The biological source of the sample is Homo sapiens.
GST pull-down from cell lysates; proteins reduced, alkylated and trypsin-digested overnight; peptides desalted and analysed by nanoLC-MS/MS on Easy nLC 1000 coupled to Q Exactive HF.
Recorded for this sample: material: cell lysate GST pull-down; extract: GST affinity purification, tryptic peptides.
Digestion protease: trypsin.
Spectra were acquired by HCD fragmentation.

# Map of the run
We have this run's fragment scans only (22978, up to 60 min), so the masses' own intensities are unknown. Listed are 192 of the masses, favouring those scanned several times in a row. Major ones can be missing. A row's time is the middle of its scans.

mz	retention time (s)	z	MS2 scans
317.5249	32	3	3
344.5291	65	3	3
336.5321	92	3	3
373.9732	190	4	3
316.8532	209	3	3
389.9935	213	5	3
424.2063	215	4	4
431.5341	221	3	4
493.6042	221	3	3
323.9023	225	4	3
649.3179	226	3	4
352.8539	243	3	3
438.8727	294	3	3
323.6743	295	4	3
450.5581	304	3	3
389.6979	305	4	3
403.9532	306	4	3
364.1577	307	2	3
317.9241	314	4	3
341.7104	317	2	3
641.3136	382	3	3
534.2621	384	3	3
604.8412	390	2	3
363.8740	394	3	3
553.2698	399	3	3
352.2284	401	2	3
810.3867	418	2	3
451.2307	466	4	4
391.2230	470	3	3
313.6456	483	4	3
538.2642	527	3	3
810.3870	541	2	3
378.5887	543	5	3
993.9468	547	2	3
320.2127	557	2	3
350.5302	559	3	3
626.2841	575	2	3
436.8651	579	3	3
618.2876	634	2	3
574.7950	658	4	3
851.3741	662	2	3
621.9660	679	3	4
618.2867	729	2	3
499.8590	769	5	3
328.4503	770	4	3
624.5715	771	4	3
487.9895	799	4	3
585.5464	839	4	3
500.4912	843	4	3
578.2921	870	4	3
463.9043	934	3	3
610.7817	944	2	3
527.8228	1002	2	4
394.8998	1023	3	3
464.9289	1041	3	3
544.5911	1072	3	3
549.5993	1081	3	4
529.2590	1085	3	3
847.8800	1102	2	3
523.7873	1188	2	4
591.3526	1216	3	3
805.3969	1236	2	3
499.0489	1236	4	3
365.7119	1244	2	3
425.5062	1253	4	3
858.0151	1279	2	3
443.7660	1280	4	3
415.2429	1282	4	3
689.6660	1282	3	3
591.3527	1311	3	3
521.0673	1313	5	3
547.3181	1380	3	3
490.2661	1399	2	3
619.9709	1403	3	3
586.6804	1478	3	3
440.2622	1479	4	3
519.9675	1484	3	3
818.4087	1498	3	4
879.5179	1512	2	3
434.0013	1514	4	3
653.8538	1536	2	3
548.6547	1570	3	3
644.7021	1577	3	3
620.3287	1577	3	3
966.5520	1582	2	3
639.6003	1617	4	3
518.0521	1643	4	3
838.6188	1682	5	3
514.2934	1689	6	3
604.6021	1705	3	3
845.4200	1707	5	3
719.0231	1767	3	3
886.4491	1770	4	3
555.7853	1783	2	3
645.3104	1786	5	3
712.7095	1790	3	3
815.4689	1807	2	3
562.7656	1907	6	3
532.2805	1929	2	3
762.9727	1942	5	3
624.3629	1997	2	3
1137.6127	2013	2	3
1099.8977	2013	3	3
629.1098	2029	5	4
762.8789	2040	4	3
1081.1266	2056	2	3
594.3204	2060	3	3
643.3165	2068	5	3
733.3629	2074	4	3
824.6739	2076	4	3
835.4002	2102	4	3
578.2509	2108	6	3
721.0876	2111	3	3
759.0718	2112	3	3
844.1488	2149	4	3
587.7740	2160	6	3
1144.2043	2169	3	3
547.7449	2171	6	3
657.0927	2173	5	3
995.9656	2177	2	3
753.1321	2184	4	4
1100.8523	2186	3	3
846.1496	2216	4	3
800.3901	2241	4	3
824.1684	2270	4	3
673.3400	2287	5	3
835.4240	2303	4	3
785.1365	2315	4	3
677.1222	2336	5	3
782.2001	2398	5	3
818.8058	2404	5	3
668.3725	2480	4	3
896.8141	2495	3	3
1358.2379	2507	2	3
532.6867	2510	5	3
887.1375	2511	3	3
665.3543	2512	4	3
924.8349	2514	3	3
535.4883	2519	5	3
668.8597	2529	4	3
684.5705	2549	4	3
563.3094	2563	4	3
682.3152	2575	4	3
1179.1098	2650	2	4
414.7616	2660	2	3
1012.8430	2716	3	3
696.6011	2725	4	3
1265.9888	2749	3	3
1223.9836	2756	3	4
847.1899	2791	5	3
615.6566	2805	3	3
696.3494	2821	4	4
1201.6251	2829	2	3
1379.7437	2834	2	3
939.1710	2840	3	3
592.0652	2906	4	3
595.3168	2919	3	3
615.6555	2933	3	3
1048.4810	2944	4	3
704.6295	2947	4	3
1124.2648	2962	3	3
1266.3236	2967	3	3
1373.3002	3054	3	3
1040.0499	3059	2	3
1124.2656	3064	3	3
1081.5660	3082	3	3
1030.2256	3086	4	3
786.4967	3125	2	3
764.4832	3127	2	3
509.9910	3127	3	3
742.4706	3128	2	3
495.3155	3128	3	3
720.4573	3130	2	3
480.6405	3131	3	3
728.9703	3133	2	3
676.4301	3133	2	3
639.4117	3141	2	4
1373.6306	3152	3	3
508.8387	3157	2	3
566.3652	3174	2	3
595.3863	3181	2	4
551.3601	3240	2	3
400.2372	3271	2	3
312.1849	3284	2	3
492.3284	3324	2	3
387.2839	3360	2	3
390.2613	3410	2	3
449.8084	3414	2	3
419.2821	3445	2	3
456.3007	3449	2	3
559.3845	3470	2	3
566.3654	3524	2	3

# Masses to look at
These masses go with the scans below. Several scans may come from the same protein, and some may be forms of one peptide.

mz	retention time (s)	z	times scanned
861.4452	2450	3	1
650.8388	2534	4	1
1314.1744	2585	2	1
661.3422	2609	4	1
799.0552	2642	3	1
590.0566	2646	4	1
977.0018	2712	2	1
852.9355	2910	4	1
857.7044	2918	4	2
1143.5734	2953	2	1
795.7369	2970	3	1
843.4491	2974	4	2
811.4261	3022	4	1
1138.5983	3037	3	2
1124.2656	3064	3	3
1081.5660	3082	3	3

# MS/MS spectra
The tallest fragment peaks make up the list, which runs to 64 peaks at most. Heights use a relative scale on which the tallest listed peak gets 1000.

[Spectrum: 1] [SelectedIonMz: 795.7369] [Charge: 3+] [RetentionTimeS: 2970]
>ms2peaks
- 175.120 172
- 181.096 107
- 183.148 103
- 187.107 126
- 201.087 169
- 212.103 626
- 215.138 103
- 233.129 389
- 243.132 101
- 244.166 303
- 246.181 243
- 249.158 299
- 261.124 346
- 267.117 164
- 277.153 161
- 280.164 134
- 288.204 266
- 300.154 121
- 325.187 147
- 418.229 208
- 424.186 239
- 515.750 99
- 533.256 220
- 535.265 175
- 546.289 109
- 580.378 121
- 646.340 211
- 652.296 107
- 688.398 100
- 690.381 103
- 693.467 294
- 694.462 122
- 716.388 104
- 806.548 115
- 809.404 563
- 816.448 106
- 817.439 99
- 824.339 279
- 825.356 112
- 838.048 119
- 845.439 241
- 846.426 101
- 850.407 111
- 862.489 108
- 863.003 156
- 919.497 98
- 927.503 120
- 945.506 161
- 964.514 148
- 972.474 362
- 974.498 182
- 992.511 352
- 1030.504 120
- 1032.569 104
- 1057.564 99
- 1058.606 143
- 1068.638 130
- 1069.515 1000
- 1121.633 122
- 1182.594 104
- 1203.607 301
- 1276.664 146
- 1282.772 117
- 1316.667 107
Peak labels: 246.181 [y2 +VK], 418.229 [y4 +GD], 533.256 [y5 +D], 646.340 [y6 +I], 809.404 [y7 +Y], 972.474 [y8 +Y], 1069.515 [y9 +P], 535.265 [y9 2+], 1182.594 [y10 +L], 546.289 [b4], 716.388 [b6 +GL], 845.439 [b7 +E], 992.511 [b8 +F], 1203.607 [b10 +PN], 1316.667 [b11 +L], 974.498 [b8-H2O], 688.398 [a6], 817.439 [a7], 964.514 [a8], 300.154 [ELG internal], 325.187 [PNL internal], 424.186 [PYY internal], 652.296 [PYYID internal]
Peptide: [+27.9949]-KFELGLEFPNLPYYIDGDVK
Estimated confidence: low
From: Glutathione S-transferase class-mu 26 kDa isozyme (P08515, Schistosoma japonicum), if the peptide is right

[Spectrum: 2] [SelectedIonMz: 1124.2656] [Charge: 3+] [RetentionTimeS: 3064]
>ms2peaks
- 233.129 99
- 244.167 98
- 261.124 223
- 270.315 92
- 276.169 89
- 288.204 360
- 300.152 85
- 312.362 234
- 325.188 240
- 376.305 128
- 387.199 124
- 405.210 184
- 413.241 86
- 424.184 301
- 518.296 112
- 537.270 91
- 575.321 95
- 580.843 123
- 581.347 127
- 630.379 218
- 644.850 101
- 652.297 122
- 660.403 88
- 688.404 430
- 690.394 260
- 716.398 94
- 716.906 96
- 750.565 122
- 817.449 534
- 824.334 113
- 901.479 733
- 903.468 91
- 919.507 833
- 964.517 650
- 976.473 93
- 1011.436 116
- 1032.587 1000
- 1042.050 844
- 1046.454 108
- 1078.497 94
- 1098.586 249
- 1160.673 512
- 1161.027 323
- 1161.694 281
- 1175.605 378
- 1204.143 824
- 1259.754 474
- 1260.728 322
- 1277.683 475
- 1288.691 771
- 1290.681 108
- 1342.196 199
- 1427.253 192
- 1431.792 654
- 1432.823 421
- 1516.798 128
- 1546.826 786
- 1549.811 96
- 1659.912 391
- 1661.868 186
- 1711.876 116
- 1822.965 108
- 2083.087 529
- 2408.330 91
Peak labels: 288.204 [y2 +IR], 690.394 [y6], 919.507 [y8 +TQ], 1032.587 [y9 +L], 1160.673 [y10 +K], 580.843 [y10 2+], 1259.754 [y11 +V], 630.379 [y11 2+], 1431.792 [y13 +GD], 716.398 [y13 2+], 1546.826 [y14 +D], 1659.912 [y15 +I], 1822.965 [y16 +Y], 2083.087 [y18 +PY], 1042.050 [y18 2+], 1098.586 [y19 2+ +L], 1204.143 [y21 2+ +PN], 1277.683 [y22 2+ +F], 1342.196 [y23 2+ +E], 1427.253 [y25 2+ +GL], 276.169 [b2 +KF], 405.210 [b3 +E], 518.296 [b4 +L], 575.321 [b5 +G], 688.404 [b6 +L], 817.449 [b7 +E], 964.517 [b8 +F], 1175.605 [b10 +PN], 1288.691 [b11 +L], 644.850 [b11 2+], 1711.876 [b14 +PYY], 901.479 [y8-H2O], 903.468 [y16-NH3 2+], 387.199 [b3-H2O], 233.129 [PY-CO internal], 261.124 [PY internal], 325.188 [PNL internal], 413.241 [ELGL internal], 424.184 [PYY internal], 537.270 [LPYY internal], 652.297 [PYYID internal], 581.347 [y10 2+ 13C], 716.906 [y13 2+ 13C]
Peptide: KFELGLEFPNLPYYIDGDVKLTQSMAIIR
Estimated confidence: high
From: Glutathione S-transferase class-mu 26 kDa isozyme (P08515, Schistosoma japonicum)

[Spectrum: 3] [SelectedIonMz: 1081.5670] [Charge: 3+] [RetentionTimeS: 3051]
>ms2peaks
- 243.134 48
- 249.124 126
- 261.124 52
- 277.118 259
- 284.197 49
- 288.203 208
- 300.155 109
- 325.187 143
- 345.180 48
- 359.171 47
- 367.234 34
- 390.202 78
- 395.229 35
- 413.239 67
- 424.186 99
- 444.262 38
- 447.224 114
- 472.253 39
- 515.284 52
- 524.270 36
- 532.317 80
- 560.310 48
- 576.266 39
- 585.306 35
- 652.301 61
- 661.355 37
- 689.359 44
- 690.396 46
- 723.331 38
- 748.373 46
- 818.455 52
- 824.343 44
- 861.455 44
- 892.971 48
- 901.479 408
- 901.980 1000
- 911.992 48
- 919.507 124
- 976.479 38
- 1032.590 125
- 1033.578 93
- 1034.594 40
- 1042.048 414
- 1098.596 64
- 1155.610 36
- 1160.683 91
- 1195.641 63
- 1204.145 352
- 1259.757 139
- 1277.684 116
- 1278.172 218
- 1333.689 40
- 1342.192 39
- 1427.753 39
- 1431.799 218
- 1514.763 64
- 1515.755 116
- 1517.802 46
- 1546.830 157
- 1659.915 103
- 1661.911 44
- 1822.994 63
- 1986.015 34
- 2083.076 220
Compared with scan 2, this peptide measures about 128.10 Da lighter. The peaks in common include that scan's y15, y16, y18, y18 2+, y19 2+, y21 2+, y22 2+ and y23 2+. Shifted by that mass: that scan's b3 to 277.118 (b2 here), b4 to 390.202 (b3 here), b5 to 447.224 (b4 here), b6 to 560.310 (b5 here), b7 to 689.359 (b6 here).
Peak labels: 288.203 [y2 +IR], 690.396 [y6], 818.455 [y7 +Q], 919.507 [y8 +T], 1032.590 [y9 +L], 1160.683 [y10 +K], 1259.757 [y11 +V], 1431.799 [y13 +GD], 1546.830 [y14 +D], 1659.915 [y15 +I], 1822.994 [y16 +Y], 911.992 [y16 2+], 1986.015 [y17 +Y], 2083.076 [y18 +P], 1042.048 [y18 2+], 1098.596 [y19 2+ +L], 1155.610 [y20 2+ +N], 1204.145 [y21 2+ +P], 1277.684 [y22 2+ +F], 1342.192 [y23 2+ +E], 277.118 [b2 +FE], 390.202 [b3 +L], 447.224 [b4 +G], 560.310 [b5 +L], 689.359 [b6 +E], 1195.641 [y21-NH3 2+], 1333.689 [y23-NH3 2+], 249.124 [a2], 532.317 [a5], 661.355 [a6], 243.134 [EL internal], 261.124 [PY internal], 284.197 [LGL internal], 300.155 [ELG internal], 325.187 [PNL internal], 359.171 [FPN internal], 413.239 [ELGL internal], 424.186 [PYY internal], 472.253 [FPNL internal], 585.306 [PNLPY internal], 652.301 [PYYID internal], 748.373 [PNLPYY internal]
Peptide: FELGLEFPNLPYYIDGDVKLTQSMAIIR
Estimated confidence: high
From: Glutathione S-transferase class-mu 26 kDa isozyme (P08515, Schistosoma japonicum)

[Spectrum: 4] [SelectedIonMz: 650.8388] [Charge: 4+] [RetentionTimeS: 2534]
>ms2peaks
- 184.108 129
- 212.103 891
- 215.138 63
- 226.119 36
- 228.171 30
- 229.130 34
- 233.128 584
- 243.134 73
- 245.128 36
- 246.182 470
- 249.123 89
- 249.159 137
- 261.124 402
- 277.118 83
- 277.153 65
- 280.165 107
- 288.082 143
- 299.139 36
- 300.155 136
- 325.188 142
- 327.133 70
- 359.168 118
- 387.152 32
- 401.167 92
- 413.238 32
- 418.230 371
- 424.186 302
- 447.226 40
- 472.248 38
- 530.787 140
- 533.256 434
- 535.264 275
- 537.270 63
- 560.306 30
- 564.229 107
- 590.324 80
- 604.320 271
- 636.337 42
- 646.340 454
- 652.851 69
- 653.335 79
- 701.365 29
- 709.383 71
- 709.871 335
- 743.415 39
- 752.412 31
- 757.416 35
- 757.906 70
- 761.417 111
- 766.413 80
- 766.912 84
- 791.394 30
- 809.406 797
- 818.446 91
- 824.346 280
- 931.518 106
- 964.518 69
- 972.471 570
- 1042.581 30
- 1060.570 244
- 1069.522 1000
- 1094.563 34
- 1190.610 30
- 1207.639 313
Peak labels: 246.182 [y2 +VK], 418.230 [y4 +GD], 533.256 [y5 +D], 646.340 [y6 +I], 809.406 [y7 +Y], 972.471 [y8 +Y], 1069.522 [y9 +P], 535.264 [y9 2+], 761.417 [b6], 818.446 [b7 +G], 931.518 [b8 +L], 1060.570 [b9 +E], 530.787 [b9 2+], 1207.639 [b10 +F], 604.320 [b10 2+], 652.851 [b11 2+ +P], 709.871 [b12 2+ +N], 766.413 [b13 2+ +L], 228.171 [y2-H2O], 791.394 [y7-H2O], 226.119 [b2-H2O], 743.415 [b6-H2O], 1190.610 [b10-NH3], 757.906 [b13-NH3 2+], 184.108 [PN-CO internal], 212.103 [PN internal], 215.138 [EL-CO internal], 233.128 [PY-CO internal], 243.134 [EL internal], 245.128 [FP internal], 249.123 [FE-CO internal], 249.159 [YI-CO internal], 261.124 [PY internal], 277.118 [FE internal], 277.153 [YI internal], 288.082 [DGD internal], 299.139 [YY-CO internal], 300.155 [ELG internal], 325.188 [PNL internal], 327.133 [YY internal], 387.152 [DGDV internal], 401.167 [IDGD internal], 413.238 [ELGL internal], 424.186 [PYY internal], 447.226 [FELG internal], 537.270 [LPYY internal], 766.912 [b13 2+ 13C]
Peptide: N[+0.9840]KKFELGLEFPNLPYYIDGDVK
Estimated confidence: fairly high
From: Glutathione S-transferase class-mu 26 kDa isozyme (P08515, Schistosoma japonicum)

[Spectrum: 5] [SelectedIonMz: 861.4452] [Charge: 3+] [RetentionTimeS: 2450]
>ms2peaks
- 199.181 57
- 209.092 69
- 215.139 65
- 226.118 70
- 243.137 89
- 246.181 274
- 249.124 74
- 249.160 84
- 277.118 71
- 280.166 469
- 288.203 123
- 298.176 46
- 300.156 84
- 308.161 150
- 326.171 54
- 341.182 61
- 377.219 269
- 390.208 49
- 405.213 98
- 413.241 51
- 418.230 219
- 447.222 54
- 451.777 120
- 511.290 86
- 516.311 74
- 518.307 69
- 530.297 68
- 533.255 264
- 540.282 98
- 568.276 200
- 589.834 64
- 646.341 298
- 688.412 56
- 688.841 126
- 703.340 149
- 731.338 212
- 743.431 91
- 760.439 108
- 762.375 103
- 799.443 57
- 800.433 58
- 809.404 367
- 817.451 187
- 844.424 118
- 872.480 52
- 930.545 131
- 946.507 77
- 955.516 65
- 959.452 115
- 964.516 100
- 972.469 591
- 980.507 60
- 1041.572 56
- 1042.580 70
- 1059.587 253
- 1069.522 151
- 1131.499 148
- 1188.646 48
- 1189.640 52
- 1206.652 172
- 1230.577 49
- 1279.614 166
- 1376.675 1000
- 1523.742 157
Against scan 4, this peptide measures about 18.01 Da lighter. Shared peaks include scan 4's y2, y4, y5, y6, y7, y8 and y9.
Peak labels: 246.181 [y2 +VK], 418.230 [y4 +GD], 533.255 [y5 +D], 646.341 [y6 +I], 809.404 [y7 +Y], 972.469 [y8 +Y], 1069.522 [y9 +P], 1279.614 [y11 +N[-17.0265]L], 1376.675 [y12 +P], 688.841 [y12 2+], 1523.742 [y13 +F], 762.375 [y13 2+], 518.307 [b4], 760.439 [b6 +EL], 817.451 [b7 +G], 930.545 [b8 +L], 1059.587 [b9 +E], 530.297 [b9 2+], 1206.652 [b10 +F], 226.118 [b2-NH3], 799.443 [b7-H2O], 800.433 [b7-NH3], 1041.572 [b9-H2O], 1188.646 [b10-H2O], 249.124 [FE-CO internal], 277.118 [FE internal], 300.156 [ELG internal], 308.161 [PN[-17.0265]L internal], 405.213 [KFE internal], 413.241 [ELGL internal], 447.222 [FELG internal], 568.276 [PN[-17.0265]LPY internal], 731.338 [PN[-17.0265]LPYY internal], 1042.580 [b9-H2O 13C], 1189.640 [b10-H2O 13C]
Peptide: NKKFELGLEFPN[-17.0265]LPYYIDGDVK
Estimated confidence: medium
From: Glutathione S-transferase class-mu 26 kDa isozyme (P08515, Schistosoma japonicum), if the peptide is right

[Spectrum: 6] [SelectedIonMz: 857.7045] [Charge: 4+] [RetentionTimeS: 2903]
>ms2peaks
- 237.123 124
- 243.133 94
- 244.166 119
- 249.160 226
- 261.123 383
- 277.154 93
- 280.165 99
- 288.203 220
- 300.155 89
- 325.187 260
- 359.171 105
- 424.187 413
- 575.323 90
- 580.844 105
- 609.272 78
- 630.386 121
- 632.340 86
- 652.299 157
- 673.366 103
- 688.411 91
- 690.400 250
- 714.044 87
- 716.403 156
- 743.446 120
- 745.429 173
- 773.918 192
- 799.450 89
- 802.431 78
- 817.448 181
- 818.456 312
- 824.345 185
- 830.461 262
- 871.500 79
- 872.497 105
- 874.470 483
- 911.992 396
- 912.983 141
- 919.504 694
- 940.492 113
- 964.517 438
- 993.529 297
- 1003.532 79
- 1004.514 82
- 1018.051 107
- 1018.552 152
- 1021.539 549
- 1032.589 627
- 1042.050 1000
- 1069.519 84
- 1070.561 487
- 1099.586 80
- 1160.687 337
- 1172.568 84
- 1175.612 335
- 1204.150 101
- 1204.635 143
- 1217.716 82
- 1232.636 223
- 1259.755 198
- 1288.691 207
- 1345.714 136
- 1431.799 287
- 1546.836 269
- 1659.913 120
Peak labels: 288.203 [y2 +IR], 690.400 [y6], 818.456 [y7 +Q], 919.504 [y8 +T], 1032.589 [y9 +L], 1160.687 [y10 +K], 580.844 [y10 2+], 1259.755 [y11 +V], 630.386 [y11 2+], 1431.799 [y13 +GD], 716.403 [y13 2+], 1546.836 [y14 +D], 773.918 [y14 2+], 1659.913 [y15 +I], 830.461 [y15 2+], 911.992 [y16 2+ +Y], 993.529 [y17 2+ +Y], 1042.050 [y18 2+ +P], 1204.150 [y21 2+ +PNL], 575.323 [b4], 632.340 [b5 +G], 745.429 [b6 +L], 874.470 [b7 +E], 1021.539 [b8 +F], 1232.636 [b10 +PN], 1345.714 [b11 +L], 673.366 [b11 2+], 1003.532 [b8-H2O], 1004.514 [b8-NH3], 1204.635 [a10], 243.133 [EL internal], 249.160 [YI-CO internal], 261.123 [PY internal], 277.154 [YI internal], 300.155 [ELG internal], 325.187 [PNL internal], 359.171 [FPN internal], 424.187 [PYY internal], 652.299 [PYYID internal]
Peptide: K[+57.0215]FELGLEFPNLPYYIDGDVKLTQSMAIIR
Estimated confidence: low
Could also be: KFE[+57.0215]LGLEFPNLPYYIDGDVKLTQSMAIIR, very low; [+57.0215]-KFELGLEFPNLPYYIDGDVKLTQSMAIIR, very low
Localization is not certain.
From: Glutathione S-transferase class-mu 26 kDa isozyme (P08515, Schistosoma japonicum), if the peptide is right

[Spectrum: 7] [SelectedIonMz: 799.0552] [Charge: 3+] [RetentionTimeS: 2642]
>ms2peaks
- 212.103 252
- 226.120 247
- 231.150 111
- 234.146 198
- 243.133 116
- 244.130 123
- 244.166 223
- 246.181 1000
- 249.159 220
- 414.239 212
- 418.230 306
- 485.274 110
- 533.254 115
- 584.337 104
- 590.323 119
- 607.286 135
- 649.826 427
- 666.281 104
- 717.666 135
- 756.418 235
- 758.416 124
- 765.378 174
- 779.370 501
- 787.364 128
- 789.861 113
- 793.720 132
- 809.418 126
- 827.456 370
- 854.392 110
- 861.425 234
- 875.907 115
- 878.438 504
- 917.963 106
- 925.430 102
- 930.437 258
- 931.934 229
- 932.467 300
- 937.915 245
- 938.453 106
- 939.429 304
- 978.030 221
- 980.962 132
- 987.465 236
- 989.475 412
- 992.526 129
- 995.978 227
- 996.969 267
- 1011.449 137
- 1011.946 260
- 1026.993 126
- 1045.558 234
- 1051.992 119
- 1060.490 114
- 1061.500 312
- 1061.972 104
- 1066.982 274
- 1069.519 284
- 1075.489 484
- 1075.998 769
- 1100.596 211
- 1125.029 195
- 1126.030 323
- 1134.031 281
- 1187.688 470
Compared with scan 4, the neutral mass is about 205.18 Da lighter. The peaks in common include scan 4's y2, y4, y5, y7 and y9. Shifted by that mass, divided by the ion's charge: scan 4's b12 2+ to 607.286 (b10 2+ here).
Peak labels: 246.181 [y2 +VK], 418.230 [y4 +GD], 533.254 [y5 +D], 809.418 [y7 +YI], 1069.519 [y9 +PY], 854.392 [y14 2+], 939.429 [y16 2+ +GL], 995.978 [y17 2+ +L], 1060.490 [y18 2+ +E], 1134.031 [y19 2+ +F], 607.286 [b10 2+], 989.475 [b16 2+], 1075.489 [b18 2+ +GD], 1125.029 [b19 2+ +V], 930.437 [y16-H2O 2+], 987.465 [y17-NH3 2+], 1051.992 [y18-NH3 2+], 980.962 [b16-NH3 2+], 1066.982 [b18-NH3 2+], 1075.998 [b18 2+ 13C]
Peptide: KFELGLEFPNLPYYIDGDVK + a calcium ion in place of two protons (+37.947 Da) (site open)
Estimated confidence: fairly high
From: Glutathione S-transferase class-mu 26 kDa isozyme (P08515, Schistosoma japonicum)

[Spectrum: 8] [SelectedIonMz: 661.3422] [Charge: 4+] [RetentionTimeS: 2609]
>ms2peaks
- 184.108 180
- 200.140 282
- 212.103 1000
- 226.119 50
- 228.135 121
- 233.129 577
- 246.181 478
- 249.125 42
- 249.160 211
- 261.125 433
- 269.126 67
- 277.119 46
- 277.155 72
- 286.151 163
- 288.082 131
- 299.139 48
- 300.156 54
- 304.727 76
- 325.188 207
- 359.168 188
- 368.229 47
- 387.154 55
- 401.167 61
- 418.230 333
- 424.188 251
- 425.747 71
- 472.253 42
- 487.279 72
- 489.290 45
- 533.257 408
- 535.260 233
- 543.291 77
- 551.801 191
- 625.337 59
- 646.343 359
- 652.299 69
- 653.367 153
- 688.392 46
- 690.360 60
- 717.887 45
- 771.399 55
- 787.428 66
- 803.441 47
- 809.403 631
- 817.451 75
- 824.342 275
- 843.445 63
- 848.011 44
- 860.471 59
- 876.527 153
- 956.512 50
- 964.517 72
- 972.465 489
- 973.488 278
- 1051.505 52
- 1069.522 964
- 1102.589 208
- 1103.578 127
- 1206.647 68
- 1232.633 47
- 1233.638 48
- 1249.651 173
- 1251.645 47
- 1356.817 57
Peak labels: 246.181 [y2 +VK], 418.230 [y4 +GD], 533.257 [y5 +D], 646.343 [y6 +I], 809.403 [y7 +Y], 972.465 [y8 +Y], 1069.522 [y9 +P], 535.260 [y9 2+], 286.151 [b2 +[+43.0058]-NK], 690.360 [b5 +KFE], 803.441 [b6 +L], 860.471 [b7 +G], 487.279 [b8 2+ +L], 325.188 [b8 3+], 1102.589 [b9 +E], 551.801 [b9 2+], 1249.651 [b10 +F], 625.337 [b10 2+], 787.428 [b13 2+ +PNL], 1051.505 [y9-H2O], 269.126 [b2-NH3], 843.445 [b7-NH3], 956.512 [b8-NH3], 543.291 [b9-NH3 2+], 1232.633 [b10-NH3], 184.108 [PN-CO internal], 200.140 [NL-CO internal], 212.103 [PN internal], 228.135 [NL internal], 233.129 [PY-CO internal], 249.125 [FE-CO internal], 249.160 [YI-CO internal], 261.125 [PY internal], 277.119 [FE internal], 277.155 [YI internal], 288.082 [DGD internal], 300.156 [ELG internal], 387.154 [DGDV internal], 401.167 [IDGD internal], 424.188 [PYY internal], 472.253 [FPNL internal], 652.299 [PYYID internal], 1233.638 [b10-NH3 13C]
Peptide: [+43.0058]-NKKFELGLEFPNLPYYIDGDVK
Estimated confidence: low
Could also be: NK[+43.0058]KFELGLEFPNLPYYIDGDVK, very low
Localization is not certain.
From: Glutathione S-transferase class-mu 26 kDa isozyme (P08515, Schistosoma japonicum), if the peptide is right

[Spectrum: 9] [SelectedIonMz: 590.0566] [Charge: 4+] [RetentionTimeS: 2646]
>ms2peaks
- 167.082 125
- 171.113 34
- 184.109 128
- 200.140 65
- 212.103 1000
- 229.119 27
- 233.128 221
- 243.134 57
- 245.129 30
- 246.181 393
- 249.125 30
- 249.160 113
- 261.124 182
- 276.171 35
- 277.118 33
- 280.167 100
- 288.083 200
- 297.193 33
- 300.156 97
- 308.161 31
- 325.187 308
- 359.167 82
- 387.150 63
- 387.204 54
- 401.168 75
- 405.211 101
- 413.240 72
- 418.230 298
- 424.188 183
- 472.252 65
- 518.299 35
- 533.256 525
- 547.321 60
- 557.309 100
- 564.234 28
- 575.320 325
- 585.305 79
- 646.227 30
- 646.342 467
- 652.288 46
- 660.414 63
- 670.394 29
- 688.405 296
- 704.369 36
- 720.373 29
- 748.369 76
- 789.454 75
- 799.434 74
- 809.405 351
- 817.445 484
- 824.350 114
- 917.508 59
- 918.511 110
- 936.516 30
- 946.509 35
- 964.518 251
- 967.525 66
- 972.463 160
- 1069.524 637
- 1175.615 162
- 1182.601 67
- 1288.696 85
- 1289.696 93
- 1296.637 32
Against scan 7, the neutral mass is about 37.95 Da lighter. Recurring here: that scan's y2, y4, y5, y7 and y9.
Peak labels: 246.181 [y2 +VK], 418.230 [y4 +GD], 533.256 [y5 +D], 646.342 [y6 +I], 809.405 [y7 +Y], 972.463 [y8 +Y], 1069.524 [y9 +P], 1182.601 [y10 +L], 1296.637 [y11 +N], 276.171 [b2 +KF], 405.211 [b3 +E], 518.299 [b4 +L], 575.320 [b5 +G], 688.405 [b6 +L], 817.445 [b7 +E], 964.518 [b8 +F], 1175.615 [b10 +PN], 1288.696 [b11 +L], 387.204 [b3-H2O], 557.309 [b5-H2O], 670.394 [b6-H2O], 799.434 [b7-H2O], 946.509 [b8-H2O], 547.321 [a5], 789.454 [a7], 936.516 [a8], 171.113 [LG internal], 184.109 [PN-CO internal], 212.103 [PN internal], 229.119 [ID internal], 233.128 [PY-CO internal], 243.134 [EL internal], 245.129 [FP internal], 249.125 [FE-CO internal], 261.124 [PY internal], 277.118 [FE internal], 288.083 [DGD internal], 300.156 [ELG internal], 325.187 [PNL internal], 387.150 [DGDV internal], 401.168 [IDGD internal], 413.240 [ELGL internal], 424.188 [PYY internal], 585.305 [PNLPY internal], 748.369 [PNLPYY internal], 1289.696 [b11 13C]
Peptide: KFELGLEFPNLPYYIDGDVK
Estimated confidence: high
From: Glutathione S-transferase class-mu 26 kDa isozyme (P08515, Schistosoma japonicum)

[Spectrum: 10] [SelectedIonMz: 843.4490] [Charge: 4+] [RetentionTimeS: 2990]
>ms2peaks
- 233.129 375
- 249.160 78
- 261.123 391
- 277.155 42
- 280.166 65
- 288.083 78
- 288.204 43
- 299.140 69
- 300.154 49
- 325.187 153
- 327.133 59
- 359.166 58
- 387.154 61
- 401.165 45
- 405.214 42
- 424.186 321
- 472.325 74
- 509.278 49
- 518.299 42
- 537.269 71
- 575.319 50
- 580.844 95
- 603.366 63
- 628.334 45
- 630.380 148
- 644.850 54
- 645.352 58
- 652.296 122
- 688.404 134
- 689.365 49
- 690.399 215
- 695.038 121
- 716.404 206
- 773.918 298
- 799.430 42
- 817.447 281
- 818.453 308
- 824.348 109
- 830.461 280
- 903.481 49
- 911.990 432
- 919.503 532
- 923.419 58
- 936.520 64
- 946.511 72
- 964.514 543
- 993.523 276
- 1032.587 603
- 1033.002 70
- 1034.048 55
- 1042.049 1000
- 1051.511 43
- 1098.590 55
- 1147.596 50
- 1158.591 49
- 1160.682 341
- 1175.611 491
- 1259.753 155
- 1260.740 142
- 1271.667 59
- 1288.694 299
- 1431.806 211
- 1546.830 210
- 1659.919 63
The same neutral mass as scan 2, in a different charge state. Recurring here: that scan's y11, y11 2+, y13, y13 2+, y14, y15, y18 2+ and y19 2+.
Peak labels: 288.204 [y2 +IR], 472.325 [y4 +AI], 603.366 [y5 +M], 690.399 [y6 +S], 818.453 [y7 +Q], 919.503 [y8 +T], 1032.587 [y9 +L], 1160.682 [y10 +K], 580.844 [y10 2+], 1259.753 [y11 +V], 630.380 [y11 2+], 1431.806 [y13 +GD], 716.404 [y13 2+], 1546.830 [y14 +D], 773.918 [y14 2+], 1659.919 [y15 +I], 830.461 [y15 2+], 911.990 [y16 2+ +Y], 993.523 [y17 2+ +Y], 1042.049 [y18 2+ +P], 695.038 [y18 3+], 1098.590 [y19 2+ +L], 405.214 [b3 +KFE], 518.299 [b4 +L], 575.319 [b5 +G], 688.404 [b6 +L], 817.447 [b7 +E], 964.514 [b8 +F], 1175.611 [b10 +PN], 1288.694 [b11 +L], 644.850 [b11 2+], 903.481 [y16-NH3 2+], 799.430 [b7-H2O], 946.511 [b8-H2O], 1158.591 [b10-NH3], 1271.667 [b11-NH3], 936.520 [a8], 233.129 [PY-CO internal], 249.160 [YI-CO internal], 261.123 [PY internal], 277.155 [YI internal], 288.083 [DGD internal], 299.140 [YY-CO internal], 300.154 [ELG internal], 325.187 [PNL internal], 327.133 [YY internal], 387.154 [DGDV internal], 401.165 [IDGD internal], 424.186 [PYY internal], 537.269 [LPYY internal], 652.296 [PYYID internal], 645.352 [b11 2+ 13C]
Peptide: KFELGLEFPNLPYYIDGDVKLTQSMAIIR
Estimated confidence: high
From: Glutathione S-transferase class-mu 26 kDa isozyme (P08515, Schistosoma japonicum)

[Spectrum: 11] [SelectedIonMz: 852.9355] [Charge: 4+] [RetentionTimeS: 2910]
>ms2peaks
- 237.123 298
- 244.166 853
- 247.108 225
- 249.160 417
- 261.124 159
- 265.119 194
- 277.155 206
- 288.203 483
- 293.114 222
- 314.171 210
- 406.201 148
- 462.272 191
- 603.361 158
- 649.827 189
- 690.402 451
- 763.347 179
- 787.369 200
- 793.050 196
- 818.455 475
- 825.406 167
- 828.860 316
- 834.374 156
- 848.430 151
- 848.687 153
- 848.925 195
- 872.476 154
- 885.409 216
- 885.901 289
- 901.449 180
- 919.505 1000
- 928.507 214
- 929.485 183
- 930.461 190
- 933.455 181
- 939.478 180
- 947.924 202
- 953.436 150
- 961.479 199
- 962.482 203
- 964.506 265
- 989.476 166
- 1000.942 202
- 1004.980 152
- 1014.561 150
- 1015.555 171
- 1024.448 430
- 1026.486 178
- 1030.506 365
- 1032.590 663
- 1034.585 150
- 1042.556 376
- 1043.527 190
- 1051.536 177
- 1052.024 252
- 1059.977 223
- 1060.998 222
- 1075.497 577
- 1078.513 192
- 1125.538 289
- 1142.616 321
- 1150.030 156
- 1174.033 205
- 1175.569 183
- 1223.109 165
Peak labels: 288.203 [y2 +IR], 603.361 [y5 +MAI], 690.402 [y6 +S], 818.455 [y7 +Q], 919.505 [y8 +T], 1032.590 [y9 +L], 1223.109 [y21 2+], 964.506 [b8], 989.476 [b16 2+], 1075.497 [b18 2+ +GD], 793.050 [b20 3+ +VK], 1014.561 [y9-H2O], 1015.555 [y9-NH3], 1052.024 [y18-H2O 2+], 848.430 [precursor-H2O 4+], 848.687 [precursor-NH3 4+]
Peptide: KFELGLEFPNLPYYIDGDVKLTQSMAIIR plus a calcium ion in place of two protons (+37.947 Da), site not determined
Estimated confidence: low
From: Glutathione S-transferase class-mu 26 kDa isozyme (P08515, Schistosoma japonicum), if the peptide is right

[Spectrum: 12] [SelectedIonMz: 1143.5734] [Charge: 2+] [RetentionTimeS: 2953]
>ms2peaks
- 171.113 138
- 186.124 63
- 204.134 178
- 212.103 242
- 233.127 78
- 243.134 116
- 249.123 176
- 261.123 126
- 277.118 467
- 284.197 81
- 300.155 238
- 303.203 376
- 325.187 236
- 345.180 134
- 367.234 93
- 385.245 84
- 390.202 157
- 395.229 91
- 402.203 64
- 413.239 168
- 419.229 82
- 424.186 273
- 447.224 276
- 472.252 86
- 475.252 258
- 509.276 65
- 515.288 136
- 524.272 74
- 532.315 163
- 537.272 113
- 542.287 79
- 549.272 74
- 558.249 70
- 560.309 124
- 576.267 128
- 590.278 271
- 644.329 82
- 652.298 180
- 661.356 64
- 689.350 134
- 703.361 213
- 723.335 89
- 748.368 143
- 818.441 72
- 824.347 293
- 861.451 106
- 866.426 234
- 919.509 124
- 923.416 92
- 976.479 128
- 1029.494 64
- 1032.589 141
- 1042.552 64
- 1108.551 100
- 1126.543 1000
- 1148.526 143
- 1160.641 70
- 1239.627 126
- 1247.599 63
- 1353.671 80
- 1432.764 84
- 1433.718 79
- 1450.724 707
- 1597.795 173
Peak labels: none made
Peptide: no reliable match

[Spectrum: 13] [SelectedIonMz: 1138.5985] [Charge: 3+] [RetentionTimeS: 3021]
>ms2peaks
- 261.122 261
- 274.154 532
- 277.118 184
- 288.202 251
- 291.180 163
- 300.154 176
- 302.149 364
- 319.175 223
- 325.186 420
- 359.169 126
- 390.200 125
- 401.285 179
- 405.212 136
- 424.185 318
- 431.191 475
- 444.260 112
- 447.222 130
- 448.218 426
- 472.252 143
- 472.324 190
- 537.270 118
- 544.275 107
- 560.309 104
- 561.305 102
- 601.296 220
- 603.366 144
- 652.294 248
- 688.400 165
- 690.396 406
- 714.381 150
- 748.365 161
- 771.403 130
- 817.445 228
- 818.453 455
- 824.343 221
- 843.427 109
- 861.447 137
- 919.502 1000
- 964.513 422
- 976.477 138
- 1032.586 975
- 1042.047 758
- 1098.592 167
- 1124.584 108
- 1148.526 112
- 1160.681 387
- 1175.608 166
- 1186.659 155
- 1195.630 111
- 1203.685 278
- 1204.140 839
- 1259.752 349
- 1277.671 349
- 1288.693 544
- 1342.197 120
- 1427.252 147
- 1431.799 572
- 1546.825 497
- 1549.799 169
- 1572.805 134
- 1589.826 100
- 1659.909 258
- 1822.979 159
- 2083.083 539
Relative to scan 2, this peptide measures about 43.00 Da heavier. Shared peaks include scan 2's y16, y18, y18 2+, y19 2+, y21 2+, y22 2+, y23 2+ and y25 2+. Moved by the same mass: that scan's b2 to 319.175, b3 to 448.218, b4 to 561.305.
Peak labels: 288.202 [y2 +IR], 401.285 [y3 +I], 472.324 [y4 +A], 603.366 [y5 +M], 690.396 [y6 +S], 818.453 [y7 +Q], 919.502 [y8 +T], 1032.586 [y9 +L], 1160.681 [y10 +K], 1259.752 [y11 +V], 1431.799 [y13 +GD], 1546.825 [y14 +D], 1659.909 [y15 +I], 1822.979 [y16 +Y], 2083.083 [y18 +PY], 1042.047 [y18 2+], 1098.592 [y19 2+ +L], 1204.140 [y21 2+ +PN], 1277.671 [y22 2+ +F], 1342.197 [y23 2+ +E], 1427.252 [y25 2+ +GL], 319.175 [b2 +[+43.0058]-KF], 448.218 [b3 +E], 561.305 [b4 +L], 1195.630 [y21-NH3 2+], 302.149 [b2-NH3], 431.191 [b3-NH3], 544.275 [b4-NH3], 601.296 [b5-NH3], 714.381 [b6-NH3], 843.427 [b7-NH3], 291.180 [a2], 261.122 [PY internal], 277.118 [FE internal], 300.154 [ELG internal], 325.186 [PNL internal], 359.169 [FPN internal], 390.200 [FEL internal], 424.185 [PYY internal], 447.222 [FELG internal], 472.252 [FPNL internal], 537.270 [LPYY internal], 652.294 [PYYID internal], 748.365 [PNLPYY internal]
Peptide: [+43.0058]-KFELGLEFPNLPYYIDGDVKLTQSMAIIR
Estimated confidence: medium
Could also be: K[+43.0058]FELGLEFPNLPYYIDGDVKLTQSMAIIR, very low
Localization is not certain.
From: Glutathione S-transferase class-mu 26 kDa isozyme (P08515, Schistosoma japonicum)

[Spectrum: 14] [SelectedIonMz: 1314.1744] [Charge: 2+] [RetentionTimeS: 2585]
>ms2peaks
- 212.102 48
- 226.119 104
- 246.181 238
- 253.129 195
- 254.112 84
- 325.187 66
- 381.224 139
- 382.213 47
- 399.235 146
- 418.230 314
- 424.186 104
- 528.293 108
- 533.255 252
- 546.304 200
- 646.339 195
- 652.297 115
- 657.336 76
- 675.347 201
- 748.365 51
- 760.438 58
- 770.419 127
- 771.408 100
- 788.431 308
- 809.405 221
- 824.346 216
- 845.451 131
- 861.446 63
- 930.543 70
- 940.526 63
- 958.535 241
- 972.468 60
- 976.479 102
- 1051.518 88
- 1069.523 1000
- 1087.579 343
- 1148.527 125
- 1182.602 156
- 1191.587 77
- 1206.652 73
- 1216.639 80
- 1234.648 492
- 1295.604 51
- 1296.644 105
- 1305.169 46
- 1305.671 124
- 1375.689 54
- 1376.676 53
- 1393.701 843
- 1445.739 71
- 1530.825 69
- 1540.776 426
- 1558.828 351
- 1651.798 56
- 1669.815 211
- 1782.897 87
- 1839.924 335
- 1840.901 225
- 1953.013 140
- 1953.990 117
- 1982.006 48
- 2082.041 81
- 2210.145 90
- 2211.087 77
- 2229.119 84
Against scan 4, the neutral mass is about 27.01 Da heavier. Shared peaks include scan 4's y2, y4, y5, y6, y7, y8 and y9. Shifted by that mass: scan 4's b6 to 788.431, b7 to 845.451, b8 to 958.535, b9 to 1087.579, b10 to 1234.648.
Peak labels: 246.181 [y2 +VK], 418.230 [y4 +GD], 533.255 [y5 +D], 646.339 [y6 +I], 809.405 [y7 +Y], 972.468 [y8 +Y], 1069.523 [y9 +P], 1182.602 [y10 +L], 1296.644 [y11 +N], 1393.701 [y12 +P], 1540.776 [y13 +F], 1669.815 [y14 +E], 1782.897 [y15 +L], 1839.924 [y16 +G], 1953.013 [y17 +L], 2082.041 [y18 +E], 2229.119 [y19 +F], 399.235 [b3 +[+27.9949]-NKK], 546.304 [b4 +F], 675.347 [b5 +E], 788.431 [b6 +L], 845.451 [b7 +G], 958.535 [b8 +L], 1087.579 [b9 +E], 1234.648 [b10 +F], 1445.739 [b12 +PN], 1558.828 [b13 +L], 1982.006 [b16 +PYY], 1191.587 [b20 2+], 1051.518 [y9-H2O], 1375.689 [y12-H2O], 1376.676 [y12-NH3], 1651.798 [y14-H2O], 2211.087 [y19-H2O], 253.129 [b2-H2O], 254.112 [b2-NH3], 381.224 [b3-H2O], 382.213 [b3-NH3], 528.293 [b4-H2O], 657.336 [b5-H2O], 770.419 [b6-H2O], 771.408 [b6-NH3], 940.526 [b8-H2O], 1216.639 [b10-H2O], 760.438 [a6], 930.543 [a8], 1206.652 [a10], 1530.825 [a13], 1305.169 [precursor-H2O 2+], 1305.671 [precursor-NH3 2+], 212.102 [PN internal], 325.187 [PNL internal], 424.186 [PYY internal], 652.297 [PYYID internal], 748.365 [PNLPYY internal]
Peptide: [+27.9949]-NKKFELGLEFPNLPYYIDGDVK
Estimated confidence: fairly high
From: Glutathione S-transferase class-mu 26 kDa isozyme (P08515, Schistosoma japonicum)

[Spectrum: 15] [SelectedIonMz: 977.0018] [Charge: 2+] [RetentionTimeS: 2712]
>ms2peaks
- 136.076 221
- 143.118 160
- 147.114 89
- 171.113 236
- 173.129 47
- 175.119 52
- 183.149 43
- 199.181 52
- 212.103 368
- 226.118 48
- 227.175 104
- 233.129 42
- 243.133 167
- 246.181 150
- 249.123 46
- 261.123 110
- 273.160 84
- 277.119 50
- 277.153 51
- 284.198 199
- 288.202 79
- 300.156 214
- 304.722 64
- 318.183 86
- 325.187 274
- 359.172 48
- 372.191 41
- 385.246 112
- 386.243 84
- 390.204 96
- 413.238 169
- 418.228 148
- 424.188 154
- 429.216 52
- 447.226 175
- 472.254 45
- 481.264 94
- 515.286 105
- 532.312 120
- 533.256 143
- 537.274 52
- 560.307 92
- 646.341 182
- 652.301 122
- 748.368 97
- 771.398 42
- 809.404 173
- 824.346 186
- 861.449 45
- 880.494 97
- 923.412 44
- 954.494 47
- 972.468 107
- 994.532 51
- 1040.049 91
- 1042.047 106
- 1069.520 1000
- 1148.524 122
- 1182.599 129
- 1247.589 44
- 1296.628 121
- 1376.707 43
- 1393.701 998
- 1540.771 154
Relative to scan 9, the neutral mass is about 404.21 Da lighter. The peaks in common include scan 9's y2, y4, y5, y6, y7, y8, y9 and y10. Shifted by that mass: scan 9's b5 to 171.113 (b2 here), b6 to 284.198 (b3 here), b7 to 413.238 (b4 here), b8 to 560.307 (b5 here), b10 to 771.398 (b7 here).
Peak labels: 147.114 [y1 +K], 246.181 [y2 +V], 418.228 [y4 +GD], 533.256 [y5 +D], 646.341 [y6 +I], 809.404 [y7 +Y], 972.468 [y8 +Y], 1069.520 [y9 +P], 1182.599 [y10 +L], 1393.701 [y12 +PN], 1540.771 [y13 +F], 171.113 [b2 +LG], 284.198 [b3 +L], 413.238 [b4 +E], 560.307 [b5 +F], 771.398 [b7 +PN], 143.118 [a2], 385.246 [a4], 532.312 [a5], 212.103 [PN internal], 233.129 [PY-CO internal], 243.133 [LE internal], 249.123 [EF-CO internal], 261.123 [PY internal], 277.119 [EF internal], 277.153 [YI internal], 300.156 [GLE internal], 325.187 [PNL internal], 359.172 [FPN internal], 372.191 [LEF-H2O internal], 390.204 [LEF internal], 424.188 [PYY internal], 447.226 [GLEF internal], 472.254 [FPNL internal], 537.274 [LPYY internal], 652.301 [PYYID internal], 748.368 [PNLPYY internal], 136.076 [imm(Y)]
Peptide: LGLEFPNLPYYIDGDVK
Estimated confidence: high
From: Glutathione S-transferase class-mu 26 kDa isozyme (P08515, Schistosoma japonicum)

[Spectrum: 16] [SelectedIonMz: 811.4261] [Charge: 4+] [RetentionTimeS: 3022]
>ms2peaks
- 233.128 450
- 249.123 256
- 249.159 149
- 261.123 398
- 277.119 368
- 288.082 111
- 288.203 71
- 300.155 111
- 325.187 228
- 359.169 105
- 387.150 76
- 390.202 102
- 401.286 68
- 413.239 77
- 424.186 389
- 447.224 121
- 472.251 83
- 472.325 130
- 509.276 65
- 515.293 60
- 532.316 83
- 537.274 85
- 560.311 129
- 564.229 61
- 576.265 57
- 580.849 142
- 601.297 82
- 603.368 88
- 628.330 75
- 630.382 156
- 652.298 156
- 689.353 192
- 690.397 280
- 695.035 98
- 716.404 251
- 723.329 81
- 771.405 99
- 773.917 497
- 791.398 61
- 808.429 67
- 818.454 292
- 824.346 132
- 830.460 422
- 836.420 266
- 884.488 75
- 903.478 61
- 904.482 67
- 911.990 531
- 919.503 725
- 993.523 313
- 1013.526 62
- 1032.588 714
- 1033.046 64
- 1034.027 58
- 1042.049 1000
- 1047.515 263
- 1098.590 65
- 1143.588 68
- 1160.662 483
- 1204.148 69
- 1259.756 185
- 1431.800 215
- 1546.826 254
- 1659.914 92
Same neutral mass as scan 3, at another charge and at about the same time. The peaks in common include that scan's y11, y13, y14, y15, y16 2+, y18 2+, y19 2+ and y21 2+.
Peak labels: 288.203 [y2 +IR], 401.286 [y3 +I], 472.325 [y4 +A], 603.368 [y5 +M], 690.397 [y6 +S], 818.454 [y7 +Q], 919.503 [y8 +T], 1032.588 [y9 +L], 580.849 [y10 2+ +K], 1259.756 [y11 +V], 630.382 [y11 2+], 1431.800 [y13 +GD], 716.404 [y13 2+], 1546.826 [y14 +D], 773.917 [y14 2+], 1659.914 [y15 +I], 830.460 [y15 2+], 911.990 [y16 2+ +Y], 993.523 [y17 2+ +Y], 1042.049 [y18 2+ +P], 695.035 [y18 3+], 1098.590 [y19 2+ +L], 1204.148 [y21 2+ +PN], 277.119 [b2 +FE], 390.202 [b3 +L], 447.224 [b4 +G], 560.311 [b5 +L], 689.353 [b6 +E], 836.420 [b7 +F], 1047.515 [b9 +PN], 903.478 [y16-NH3 2+], 1033.046 [y18-H2O 2+], 249.123 [a2], 532.316 [a5], 808.429 [a7], 233.128 [PY-CO internal], 261.123 [PY internal], 288.082 [DGD internal], 300.155 [ELG internal], 325.187 [PNL internal], 359.169 [FPN internal], 387.150 [DGDV internal], 413.239 [ELGL internal], 424.186 [PYY internal], 537.274 [LPYY internal], 652.298 [PYYID internal]
Peptide: FELGLEFPNLPYYIDGDVKLTQSMAIIR
Estimated confidence: high
From: Glutathione S-transferase class-mu 26 kDa isozyme (P08515, Schistosoma japonicum)

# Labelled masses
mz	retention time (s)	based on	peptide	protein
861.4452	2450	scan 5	NKKFELGLEFPN[-17.0265]LPYYIDGDVK (uncertain)	Glutathione S-transferase class-mu 26 kDa isozyme (P08515), if the peptide is right
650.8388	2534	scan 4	N[+0.9840]KKFELGLEFPNLPYYIDGDVK	Glutathione S-transferase class-mu 26 kDa isozyme (P08515)
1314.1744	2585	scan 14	[+27.9949]-NKKFELGLEFPNLPYYIDGDVK	Glutathione S-transferase class-mu 26 kDa isozyme (P08515)
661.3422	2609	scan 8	[+43.0058]-NKKFELGLEFPNLPYYIDGDVK (only a guess)	Glutathione S-transferase class-mu 26 kDa isozyme (P08515), if the peptide is right
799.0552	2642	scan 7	KFELGLEFPNLPYYIDGDVK and a calcium ion in place of two protons (+37.947 Da), position not fixed by the fragments	Glutathione S-transferase class-mu 26 kDa isozyme (P08515)
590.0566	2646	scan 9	KFELGLEFPNLPYYIDGDVK	Glutathione S-transferase class-mu 26 kDa isozyme (P08515)
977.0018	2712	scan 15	LGLEFPNLPYYIDGDVK	Glutathione S-transferase class-mu 26 kDa isozyme (P08515)
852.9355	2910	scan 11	KFELGLEFPNLPYYIDGDVKLTQSMAIIR + a calcium ion in place of two protons (+37.947 Da) (site open) (only a guess)	Glutathione S-transferase class-mu 26 kDa isozyme (P08515), if the peptide is right
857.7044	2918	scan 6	K[+57.0215]FELGLEFPNLPYYIDGDVKLTQSMAIIR (only a guess)	Glutathione S-transferase class-mu 26 kDa isozyme (P08515), if the peptide is right
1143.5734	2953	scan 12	unknown	-
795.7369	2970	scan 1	[+27.9949]-KFELGLEFPNLPYYIDGDVK (uncertain)	Glutathione S-transferase class-mu 26 kDa isozyme (P08515), if the peptide is right
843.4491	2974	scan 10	KFELGLEFPNLPYYIDGDVKLTQSMAIIR	Glutathione S-transferase class-mu 26 kDa isozyme (P08515)
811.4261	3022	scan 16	FELGLEFPNLPYYIDGDVKLTQSMAIIR	Glutathione S-transferase class-mu 26 kDa isozyme (P08515)
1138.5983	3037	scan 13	[+43.0058]-KFELGLEFPNLPYYIDGDVKLTQSMAIIR (site uncertain)	Glutathione S-transferase class-mu 26 kDa isozyme (P08515)
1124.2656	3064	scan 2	KFELGLEFPNLPYYIDGDVKLTQSMAIIR	Glutathione S-transferase class-mu 26 kDa isozyme (P08515)
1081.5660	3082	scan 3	FELGLEFPNLPYYIDGDVKLTQSMAIIR	Glutathione S-transferase class-mu 26 kDa isozyme (P08515)

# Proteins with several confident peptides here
- Scans 2, 3, 4, 7, 9, 10, 13, 14, 15 and 16: 5 peptides of Glutathione S-transferase class-mu 26 kDa isozyme (P08515, Schistosoma japonicum). These scans cover residues 43-73 of its 218 residues. Scans 1, 5, 6, 8 and 11 may belong here too.